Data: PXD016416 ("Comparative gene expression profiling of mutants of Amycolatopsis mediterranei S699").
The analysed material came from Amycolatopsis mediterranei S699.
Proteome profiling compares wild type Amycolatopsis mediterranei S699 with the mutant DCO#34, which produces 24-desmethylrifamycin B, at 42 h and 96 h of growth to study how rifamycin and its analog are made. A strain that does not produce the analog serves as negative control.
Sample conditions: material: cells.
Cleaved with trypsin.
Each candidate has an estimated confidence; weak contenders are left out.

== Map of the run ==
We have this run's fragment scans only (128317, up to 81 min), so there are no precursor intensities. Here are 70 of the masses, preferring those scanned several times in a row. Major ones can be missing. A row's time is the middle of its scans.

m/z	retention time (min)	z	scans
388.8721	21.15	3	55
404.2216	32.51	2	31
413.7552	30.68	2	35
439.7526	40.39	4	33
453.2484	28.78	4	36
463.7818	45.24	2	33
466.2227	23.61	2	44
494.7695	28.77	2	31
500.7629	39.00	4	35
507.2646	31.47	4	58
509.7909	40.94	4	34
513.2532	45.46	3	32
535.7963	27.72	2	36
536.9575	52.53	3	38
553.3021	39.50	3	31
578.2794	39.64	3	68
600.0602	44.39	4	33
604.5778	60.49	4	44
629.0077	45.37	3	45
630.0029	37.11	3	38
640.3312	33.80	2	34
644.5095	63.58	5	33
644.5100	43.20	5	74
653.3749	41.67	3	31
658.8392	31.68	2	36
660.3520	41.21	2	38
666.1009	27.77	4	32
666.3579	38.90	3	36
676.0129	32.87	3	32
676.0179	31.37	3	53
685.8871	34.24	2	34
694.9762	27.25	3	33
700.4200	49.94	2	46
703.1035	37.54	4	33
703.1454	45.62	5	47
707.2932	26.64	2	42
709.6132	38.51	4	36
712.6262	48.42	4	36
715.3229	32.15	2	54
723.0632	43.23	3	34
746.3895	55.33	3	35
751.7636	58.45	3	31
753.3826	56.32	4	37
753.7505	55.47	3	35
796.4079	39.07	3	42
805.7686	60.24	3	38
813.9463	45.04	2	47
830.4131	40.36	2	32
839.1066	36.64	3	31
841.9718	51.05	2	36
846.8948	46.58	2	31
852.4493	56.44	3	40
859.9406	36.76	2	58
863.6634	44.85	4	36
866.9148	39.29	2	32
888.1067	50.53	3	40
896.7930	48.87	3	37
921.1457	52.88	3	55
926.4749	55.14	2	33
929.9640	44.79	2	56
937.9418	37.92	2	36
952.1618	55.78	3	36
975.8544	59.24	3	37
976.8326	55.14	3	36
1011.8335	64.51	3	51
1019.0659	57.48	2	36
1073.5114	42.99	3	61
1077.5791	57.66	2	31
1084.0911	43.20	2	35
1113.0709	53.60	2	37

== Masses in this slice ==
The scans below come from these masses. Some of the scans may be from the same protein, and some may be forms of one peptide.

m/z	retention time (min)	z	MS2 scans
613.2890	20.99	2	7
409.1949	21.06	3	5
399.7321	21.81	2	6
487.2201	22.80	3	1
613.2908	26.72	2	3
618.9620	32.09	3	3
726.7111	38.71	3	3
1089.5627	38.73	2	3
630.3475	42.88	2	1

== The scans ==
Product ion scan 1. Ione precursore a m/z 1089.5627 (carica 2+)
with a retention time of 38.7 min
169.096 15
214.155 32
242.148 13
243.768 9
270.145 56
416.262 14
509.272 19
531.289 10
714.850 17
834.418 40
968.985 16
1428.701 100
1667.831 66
Sequence: QIPATPAAPASTDQQVADLQR (90%)
Protein: Sec-independent protein translocase protein TatA (tatA, A0A9R0NZE8)
Ions assigned:
416.262,y3
531.289,y4
1428.701,y13
714.850,y13(2+)
1667.831,y16
834.418,y16(2+)
968.985,y19(2+)
242.148,b2
214.155,a2
169.096,internal PA
270.145,internal PAT
509.272,internal PATPAA

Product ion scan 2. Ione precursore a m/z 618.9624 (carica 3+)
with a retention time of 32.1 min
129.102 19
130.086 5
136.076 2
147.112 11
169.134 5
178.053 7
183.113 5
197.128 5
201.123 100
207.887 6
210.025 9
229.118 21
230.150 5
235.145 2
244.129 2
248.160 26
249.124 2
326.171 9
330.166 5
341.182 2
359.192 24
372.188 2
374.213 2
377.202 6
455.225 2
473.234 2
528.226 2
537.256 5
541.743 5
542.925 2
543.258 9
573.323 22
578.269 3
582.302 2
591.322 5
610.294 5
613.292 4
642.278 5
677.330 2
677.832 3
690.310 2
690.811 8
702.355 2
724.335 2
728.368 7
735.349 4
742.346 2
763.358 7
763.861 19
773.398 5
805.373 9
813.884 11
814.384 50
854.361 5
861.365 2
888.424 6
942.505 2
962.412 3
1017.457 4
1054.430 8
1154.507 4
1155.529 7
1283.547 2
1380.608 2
Sequence: DLTGDKAHEDAEPVETK (99%)
Protein: Sec-independent protein translocase protein TatA (tatA, A0A9R0NZE8)
Ions assigned:
147.112,y1
248.160,y2
377.202,y3
573.323,y5
702.355,y6
773.398,y7
888.424,y8
1017.457,y9
613.292,y11(2+)
677.330,y12(2+)
763.358,y14(2+)
813.884,y15(2+)
542.925,y15(3+)
229.118,b2
330.166,b3
541.743,b10(2+)
690.310,b13(2+)
129.102,y1-H2O
130.086,y1-NH3
230.150,y2-H2O
359.192,y3-H2O
805.373,y15-NH3(2+)
201.123,a2
169.134,internal PV-CO
197.128,internal PV
244.129,internal DK
326.171,internal EPV
372.188,internal GDKA
677.832,y12(2+) isotope

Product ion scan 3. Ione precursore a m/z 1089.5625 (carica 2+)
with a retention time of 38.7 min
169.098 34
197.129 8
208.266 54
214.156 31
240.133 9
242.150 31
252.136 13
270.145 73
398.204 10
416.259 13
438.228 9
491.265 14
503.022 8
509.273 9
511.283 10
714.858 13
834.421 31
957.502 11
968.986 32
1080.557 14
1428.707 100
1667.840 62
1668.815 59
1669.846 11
Same precursor as scan 1 and at about the same time. Shared peaks include that scan's b2, y3, y13, y13(2+), y16, y16(2+) and y19(2+).
Sequence: QIPATPAAPASTDQQVADLQR (90%)
Protein: Sec-independent protein translocase protein TatA (tatA, A0A9R0NZE8)
Ions assigned:
416.259,y3
957.502,y8
1428.707,y13
714.858,y13(2+)
1667.840,y16
834.421,y16(2+)
968.986,y19(2+)
242.150,b2
511.283,b5
214.156,a2
1080.557,precursor-H2O(2+)
169.098,internal PA
240.133,internal PAA
252.136,internal PAT-H2O
270.145,internal PAT
509.273,internal PATPAA

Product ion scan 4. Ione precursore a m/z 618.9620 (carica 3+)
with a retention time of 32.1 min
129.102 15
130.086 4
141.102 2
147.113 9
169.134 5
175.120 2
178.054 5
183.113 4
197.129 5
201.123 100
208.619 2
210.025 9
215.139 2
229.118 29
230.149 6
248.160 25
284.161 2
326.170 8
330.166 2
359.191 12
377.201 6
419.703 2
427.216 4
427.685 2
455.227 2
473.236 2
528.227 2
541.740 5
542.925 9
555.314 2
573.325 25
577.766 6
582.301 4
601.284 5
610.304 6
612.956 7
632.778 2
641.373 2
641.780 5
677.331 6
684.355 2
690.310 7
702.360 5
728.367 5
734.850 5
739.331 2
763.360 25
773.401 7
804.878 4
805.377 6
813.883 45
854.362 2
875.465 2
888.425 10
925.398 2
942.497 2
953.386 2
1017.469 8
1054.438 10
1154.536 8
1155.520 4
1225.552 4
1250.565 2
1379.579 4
Same precursor as scan 2 and at about the same time. The peaks in common include scan 2's y6, y7, y8, y9, y12(2+), y14(2+), y15(2+) and y15(3+).
Sequence: DLTGDKAHEDAEPVETK (99%)
Protein: Sec-independent protein translocase protein TatA (tatA, A0A9R0NZE8)
Ions assigned:
147.113,y1
248.160,y2
377.201,y3
573.325,y5
702.360,y6
773.401,y7
888.425,y8
1017.469,y9
1154.536,y10
577.766,y10(2+)
1225.552,y11
677.331,y12(2+)
734.850,y13(2+)
763.360,y14(2+)
813.883,y15(2+)
542.925,y15(3+)
229.118,b2
330.166,b3
419.703,b8(2+)
541.740,b10(2+)
641.780,b12(2+)
690.310,b13(2+)
129.102,y1-H2O
130.086,y1-NH3
230.149,y2-H2O
359.191,y3-H2O
555.314,y5-H2O
684.355,y6-H2O
804.878,y15-H2O(2+)
805.377,y15-NH3(2+)
632.778,b12-H2O(2+)
201.123,a2
612.956,precursor-H2O(3+)
169.134,internal PV-CO
197.129,internal PV
215.139,internal LT
326.170,internal EPV
427.216,internal PVET

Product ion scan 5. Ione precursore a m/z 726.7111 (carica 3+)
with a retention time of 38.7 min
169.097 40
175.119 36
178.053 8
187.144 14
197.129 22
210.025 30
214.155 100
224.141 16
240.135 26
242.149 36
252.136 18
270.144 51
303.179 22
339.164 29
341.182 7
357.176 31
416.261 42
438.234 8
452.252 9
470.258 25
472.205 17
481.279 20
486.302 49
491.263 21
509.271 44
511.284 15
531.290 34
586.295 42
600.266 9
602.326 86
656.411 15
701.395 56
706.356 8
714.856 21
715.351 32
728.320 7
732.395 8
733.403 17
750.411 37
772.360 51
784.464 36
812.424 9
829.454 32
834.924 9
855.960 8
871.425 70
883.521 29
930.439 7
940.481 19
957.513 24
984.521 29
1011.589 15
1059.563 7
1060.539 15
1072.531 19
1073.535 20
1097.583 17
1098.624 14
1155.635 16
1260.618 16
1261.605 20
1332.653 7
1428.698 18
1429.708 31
The same neutral mass as scan 1, in a different charge state and at about the same time. Recurring here: scan 1's b2, y3, y4, y13 and y13(2+).
Sequence: QIPATPAAPASTDQQVADLQR (99%)
Protein: Sec-independent protein translocase protein TatA (tatA, A0A9R0NZE8)
Ions assigned:
175.119,y1
303.179,y2
416.261,y3
531.290,y4
602.326,y5
701.395,y6
829.454,y7
957.513,y8
1072.531,y9
1260.618,y11
1428.698,y13
714.856,y13(2+)
242.149,b2
511.284,b5
750.411,b8
812.424,y7-NH3
940.481,y8-NH3
470.258,y8-H2O(2+)
224.141,b2-H2O
732.395,b8-H2O
1332.653,b14-NH3
214.155,a2
169.097,internal PA
240.135,internal PAA
252.136,internal PAT-H2O
270.144,internal PAT
341.182,internal ATPA
357.176,internal DLQ
438.234,internal PATPA
472.205,internal PASTD
509.271,internal PATPAA
600.266,internal PASTDQ
1073.535,y9 isotope

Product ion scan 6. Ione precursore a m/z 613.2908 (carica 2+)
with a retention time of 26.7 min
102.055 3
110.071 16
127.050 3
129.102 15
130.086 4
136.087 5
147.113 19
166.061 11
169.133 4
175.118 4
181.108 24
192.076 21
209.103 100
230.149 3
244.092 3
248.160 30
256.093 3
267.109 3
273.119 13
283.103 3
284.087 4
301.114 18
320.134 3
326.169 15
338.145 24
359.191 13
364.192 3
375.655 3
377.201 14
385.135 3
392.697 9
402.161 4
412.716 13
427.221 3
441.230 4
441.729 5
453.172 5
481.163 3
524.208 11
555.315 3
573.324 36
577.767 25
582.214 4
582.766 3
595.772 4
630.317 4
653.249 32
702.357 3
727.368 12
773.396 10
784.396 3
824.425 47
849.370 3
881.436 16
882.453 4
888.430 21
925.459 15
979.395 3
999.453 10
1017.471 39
Relative to scan 4, this peptide measures about 629.30 Da lighter. Shared peaks include that scan's y2, y3, y5, y6, y7, y8, y9 and y10(2+). Moved by the same mass, divided by the ion's charge: that scan's b13(2+) to 375.655 (b7(2+) here).
Sequence: AHEDAEPVETK (99%)
Protein: Sec-independent protein translocase protein TatA (tatA, A0A9R0NZE8)
Ions assigned:
147.113,y1
248.160,y2
377.201,y3
573.324,y5
702.357,y6
773.396,y7
888.430,y8
1017.471,y9
577.767,y10(2+)
209.103,b2
338.145,b3
453.172,b4
524.208,b5
653.249,b6
375.655,b7(2+)
849.370,b8
129.102,y1-H2O
130.086,y1-NH3
230.149,y2-H2O
359.191,y3-H2O
555.315,y5-H2O
999.453,y9-H2O
320.134,b3-H2O
181.108,a2
267.109,internal HE
326.169,internal EPV
102.055,imm E
110.071,imm H

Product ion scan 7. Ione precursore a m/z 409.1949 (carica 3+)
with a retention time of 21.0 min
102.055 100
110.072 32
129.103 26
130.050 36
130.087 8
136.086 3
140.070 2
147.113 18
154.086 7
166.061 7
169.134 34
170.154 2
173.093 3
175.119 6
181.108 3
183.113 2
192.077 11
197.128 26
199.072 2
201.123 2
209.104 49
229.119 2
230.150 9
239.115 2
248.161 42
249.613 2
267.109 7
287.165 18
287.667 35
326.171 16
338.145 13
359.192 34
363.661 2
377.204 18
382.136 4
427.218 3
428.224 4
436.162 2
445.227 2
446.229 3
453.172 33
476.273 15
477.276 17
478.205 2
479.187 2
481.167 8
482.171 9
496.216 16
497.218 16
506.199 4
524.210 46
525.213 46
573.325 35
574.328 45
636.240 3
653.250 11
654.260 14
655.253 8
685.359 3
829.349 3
The same neutral mass as scan 6, in a different charge state, but 6 min earlier. Shared peaks include scan 6's b3, b4, b5, b6, y1, y2, y3 and y5.
Sequence: AHEDAEPVETK (99%)
Protein: Sec-independent protein translocase protein TatA (tatA, A0A9R0NZE8)
Ions assigned:
147.113,y1
248.161,y2
377.204,y3
476.273,y4
573.325,y5
287.165,y5(2+)
209.104,b2
338.145,b3
453.172,b4
524.210,b5
653.250,b6
129.103,y1-H2O
130.087,y1-NH3
230.150,y2-H2O
359.192,y3-H2O
506.199,b5-H2O
181.108,a2
496.216,a5
169.134,internal PV-CO
197.128,internal PV
201.123,internal VE-CO
229.119,internal VE
239.115,internal HE-CO
267.109,internal HE
326.171,internal EPV
382.136,internal HED
427.218,internal PVET
102.055,imm E
110.072,imm H

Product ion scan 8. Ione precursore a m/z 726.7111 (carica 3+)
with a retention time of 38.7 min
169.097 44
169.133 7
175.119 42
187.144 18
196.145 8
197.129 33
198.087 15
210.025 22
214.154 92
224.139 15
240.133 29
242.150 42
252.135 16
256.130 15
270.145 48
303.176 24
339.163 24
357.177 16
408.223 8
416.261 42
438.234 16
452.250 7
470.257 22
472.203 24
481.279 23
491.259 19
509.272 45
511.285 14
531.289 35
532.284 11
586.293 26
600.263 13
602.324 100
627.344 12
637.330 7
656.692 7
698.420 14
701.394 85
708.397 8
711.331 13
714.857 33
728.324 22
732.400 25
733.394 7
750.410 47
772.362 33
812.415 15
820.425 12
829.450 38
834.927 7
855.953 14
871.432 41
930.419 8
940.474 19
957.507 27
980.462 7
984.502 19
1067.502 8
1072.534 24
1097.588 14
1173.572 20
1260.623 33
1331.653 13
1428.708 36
Same precursor as scan 5 and at about the same time. Recurring here: scan 5's y5, y6, y7, y8, y9, y11, y13 and y13(2+).
Sequence: QIPATPAAPASTDQQVADLQR (99%)
Protein: Sec-independent protein translocase protein TatA (tatA, A0A9R0NZE8)
Ions assigned:
175.119,y1
303.176,y2
416.261,y3
531.289,y4
602.324,y5
701.394,y6
829.450,y7
957.507,y8
1072.534,y9
1173.572,y10
1260.623,y11
1331.653,y12
1428.708,y13
714.857,y13(2+)
242.150,b2
511.285,b5
750.410,b8
940.474,y8-NH3
470.257,y8-H2O(2+)
224.139,b2-H2O
732.400,b8-H2O
214.154,a2
169.097,internal PA
240.133,internal PAA
252.135,internal PAT-H2O
256.130,internal PAS
270.145,internal PAT
357.177,internal DLQ
408.223,internal PAAPA
438.234,internal PATPA
472.203,internal PASTD
509.272,internal PATPAA
600.263,internal PASTDQ

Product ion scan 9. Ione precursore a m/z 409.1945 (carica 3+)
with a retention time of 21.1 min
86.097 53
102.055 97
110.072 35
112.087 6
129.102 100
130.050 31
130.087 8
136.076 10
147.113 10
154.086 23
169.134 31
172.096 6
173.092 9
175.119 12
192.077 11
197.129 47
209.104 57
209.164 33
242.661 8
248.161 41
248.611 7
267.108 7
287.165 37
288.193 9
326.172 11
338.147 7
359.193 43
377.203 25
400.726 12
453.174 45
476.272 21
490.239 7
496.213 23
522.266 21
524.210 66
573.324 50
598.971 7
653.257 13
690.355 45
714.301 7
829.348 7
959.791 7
Same precursor as scan 7 and at about the same time. The peaks in common include scan 7's b5, b6, y1, y2, y3, y4, y5 and y5(2+).
Sequence: AHEDAEPVETK (99%)
Protein: Sec-independent protein translocase protein TatA (tatA, A0A9R0NZE8)
Ions assigned:
147.113,y1
248.161,y2
377.203,y3
476.272,y4
573.324,y5
287.165,y5(2+)
209.104,b2
338.147,b3
453.174,b4
524.210,b5
653.257,b6
129.102,y1-H2O
130.087,y1-NH3
359.193,y3-H2O
496.213,a5
169.134,internal PV-CO
197.129,internal PV
267.108,internal HE
326.172,internal EPV
102.055,imm E
110.072,imm H

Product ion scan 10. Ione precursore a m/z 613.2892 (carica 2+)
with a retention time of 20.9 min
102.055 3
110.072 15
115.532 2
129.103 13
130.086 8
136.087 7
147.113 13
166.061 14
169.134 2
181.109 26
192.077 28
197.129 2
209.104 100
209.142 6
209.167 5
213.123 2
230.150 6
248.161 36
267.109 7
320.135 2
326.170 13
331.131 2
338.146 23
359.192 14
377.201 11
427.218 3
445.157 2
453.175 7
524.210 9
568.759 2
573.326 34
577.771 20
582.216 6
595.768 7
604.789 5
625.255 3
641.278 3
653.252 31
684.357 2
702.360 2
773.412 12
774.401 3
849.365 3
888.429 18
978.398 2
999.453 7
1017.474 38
Same neutral mass as scan 7, at another charge and at about the same time. Shared peaks include that scan's b3, b4, b5, b6, y1, y2, y3 and y5.
Sequence: AHEDAEPVETK (99%)
Protein: Sec-independent protein translocase protein TatA (tatA, A0A9R0NZE8)
Ions assigned:
147.113,y1
248.161,y2
377.201,y3
573.326,y5
702.360,y6
773.412,y7
888.429,y8
1017.474,y9
577.771,y10(2+)
209.104,b2
338.146,b3
453.175,b4
524.210,b5
653.252,b6
129.103,y1-H2O
130.086,y1-NH3
230.150,y2-H2O
359.192,y3-H2O
684.357,y6-H2O
568.759,y10-H2O(2+)
320.135,b3-H2O
181.109,a2
625.255,a6
169.134,internal PV-CO
197.129,internal PV
267.109,internal HE
326.170,internal EPV
427.218,internal PVET
445.157,internal EDAE
102.055,imm E
110.072,imm H

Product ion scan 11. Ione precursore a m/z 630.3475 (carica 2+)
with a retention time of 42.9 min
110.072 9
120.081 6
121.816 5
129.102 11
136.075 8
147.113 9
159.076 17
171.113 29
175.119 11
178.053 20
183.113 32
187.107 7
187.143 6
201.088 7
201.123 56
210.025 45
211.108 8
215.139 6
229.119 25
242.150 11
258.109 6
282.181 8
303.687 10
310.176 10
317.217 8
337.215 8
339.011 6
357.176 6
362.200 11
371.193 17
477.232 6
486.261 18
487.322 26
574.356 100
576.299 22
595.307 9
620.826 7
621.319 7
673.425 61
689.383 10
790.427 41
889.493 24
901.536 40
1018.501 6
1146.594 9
Sequence: IGAEVTIVDSAGK (99%)
Protein: Peptidase C60, sortase A and B (RAM_41675, A0A9R0P5V4)
Ions assigned:
147.113,y1
362.200,y4
477.232,y5
576.299,y6
689.383,y7
790.427,y8
889.493,y9
1146.594,y12
171.113,b2
242.150,b3
371.193,b4
129.102,y1-H2O
187.107,y2-NH3
258.109,internal GAE
357.176,internal GAEV

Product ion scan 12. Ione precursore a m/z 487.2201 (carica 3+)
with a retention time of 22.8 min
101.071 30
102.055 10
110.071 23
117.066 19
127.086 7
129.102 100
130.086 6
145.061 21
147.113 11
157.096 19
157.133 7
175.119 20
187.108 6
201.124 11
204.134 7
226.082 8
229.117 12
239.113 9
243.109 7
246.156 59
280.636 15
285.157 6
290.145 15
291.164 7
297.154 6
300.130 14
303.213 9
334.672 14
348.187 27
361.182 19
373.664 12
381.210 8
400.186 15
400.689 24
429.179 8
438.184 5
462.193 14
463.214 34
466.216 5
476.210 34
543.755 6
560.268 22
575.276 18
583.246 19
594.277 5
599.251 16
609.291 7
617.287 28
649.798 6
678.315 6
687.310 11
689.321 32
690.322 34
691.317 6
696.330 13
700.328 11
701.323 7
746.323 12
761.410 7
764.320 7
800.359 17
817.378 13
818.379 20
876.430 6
Sequence: no peptide assigned
Seems to contain ions of: GVQNVDDAR/2 at m/z 487.24, with b2 157.096, y1 175.119, y2 246.156, b3 285.157, y3 361.182, y4 476.210, y5 575.276, y6 689.321, y7 817.378

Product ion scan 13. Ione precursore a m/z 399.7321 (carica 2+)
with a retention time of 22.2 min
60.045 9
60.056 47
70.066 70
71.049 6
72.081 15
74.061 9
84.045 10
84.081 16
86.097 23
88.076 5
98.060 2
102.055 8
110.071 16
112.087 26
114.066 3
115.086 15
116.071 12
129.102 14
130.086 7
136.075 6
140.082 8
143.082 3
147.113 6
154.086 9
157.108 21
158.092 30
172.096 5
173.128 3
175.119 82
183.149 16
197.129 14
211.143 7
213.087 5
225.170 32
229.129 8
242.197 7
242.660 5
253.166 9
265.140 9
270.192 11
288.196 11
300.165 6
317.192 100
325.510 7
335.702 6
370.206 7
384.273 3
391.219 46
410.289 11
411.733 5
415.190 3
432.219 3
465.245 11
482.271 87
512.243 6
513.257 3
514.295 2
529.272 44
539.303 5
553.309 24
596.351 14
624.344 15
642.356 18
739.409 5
Sequence: RLPDAAR (99%)
Protein: Sec-independent protein translocase protein TatA (tatA, A0A9R0NZE8)
Ions assigned:
175.119,y1
317.192,y3
432.219,y4
529.272,y5
265.140,y5(2+)
642.356,y6
270.192,b2
482.271,b4
553.309,b5
624.344,b6
157.108,y1-H2O
158.092,y1-NH3
229.129,y2-NH3
300.165,y3-NH3
415.190,y4-NH3
512.243,y5-NH3
253.166,b2-NH3
465.245,b4-NH3
242.197,a2
596.351,a6
391.219,precursor-NH3(2+)
115.086,internal AA-CO
143.082,internal AA
183.149,internal LP-CO
211.143,internal LP
213.087,internal PD
70.066,imm P
86.097,imm L/I
112.087,imm R-NH3

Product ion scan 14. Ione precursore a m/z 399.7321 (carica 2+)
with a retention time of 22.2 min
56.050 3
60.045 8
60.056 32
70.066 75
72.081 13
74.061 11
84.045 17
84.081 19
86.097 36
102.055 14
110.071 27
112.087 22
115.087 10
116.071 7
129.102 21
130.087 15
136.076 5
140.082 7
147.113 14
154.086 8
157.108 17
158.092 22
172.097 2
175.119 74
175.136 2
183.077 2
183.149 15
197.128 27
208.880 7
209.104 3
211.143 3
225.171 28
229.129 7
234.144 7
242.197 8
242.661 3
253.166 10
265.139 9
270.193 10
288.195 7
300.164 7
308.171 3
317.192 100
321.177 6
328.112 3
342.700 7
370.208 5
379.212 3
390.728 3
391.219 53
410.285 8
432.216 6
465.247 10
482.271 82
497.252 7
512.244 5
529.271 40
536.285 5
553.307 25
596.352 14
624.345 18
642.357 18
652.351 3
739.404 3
The same precursor as scan 13 and at about the same time. Recurring here: that scan's b5, b6, y1, y3, y4, y5, y5(2+) and y6.
Sequence: RLPDAAR (99%)
Protein: Sec-independent protein translocase protein TatA (tatA, A0A9R0NZE8)
Ions assigned:
175.119,y1
317.192,y3
432.216,y4
529.271,y5
265.139,y5(2+)
642.357,y6
270.193,b2
482.271,b4
553.307,b5
624.345,b6
157.108,y1-H2O
158.092,y1-NH3
229.129,y2-NH3
300.164,y3-NH3
512.244,y5-NH3
253.166,b2-NH3
465.247,b4-NH3
536.285,b5-NH3
242.197,a2
596.352,a6
390.728,precursor-H2O(2+)
391.219,precursor-NH3(2+)
183.149,internal LP-CO
211.143,internal LP
70.066,imm P
86.097,imm L/I
112.087,imm R-NH3

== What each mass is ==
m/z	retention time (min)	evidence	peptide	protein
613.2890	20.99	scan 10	AHEDAEPVETK	tatA
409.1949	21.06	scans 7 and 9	AHEDAEPVETK	tatA
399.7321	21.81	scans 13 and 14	RLPDAAR	tatA
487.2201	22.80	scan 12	unassigned	-
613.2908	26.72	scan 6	AHEDAEPVETK	tatA
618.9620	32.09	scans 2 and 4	DLTGDKAHEDAEPVETK	tatA
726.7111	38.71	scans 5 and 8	QIPATPAAPASTDQQVADLQR	tatA
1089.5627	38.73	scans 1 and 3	QIPATPAAPASTDQQVADLQR	tatA
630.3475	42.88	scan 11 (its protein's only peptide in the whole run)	IGAEVTIVDSAGK	Peptidase C60, sortase A and B (A0A9R0P5V4) (rests on one peptide)

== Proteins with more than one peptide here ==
- Scans 1, 2, 3, 4, 5, 6, 7, 8, 9, 10, 13 and 14: 4 peptides of Sec-independent protein translocase protein TatA (tatA, A0A9R0NZE8). These scans cover residues 25-31 and 46-83 of its 102 residues.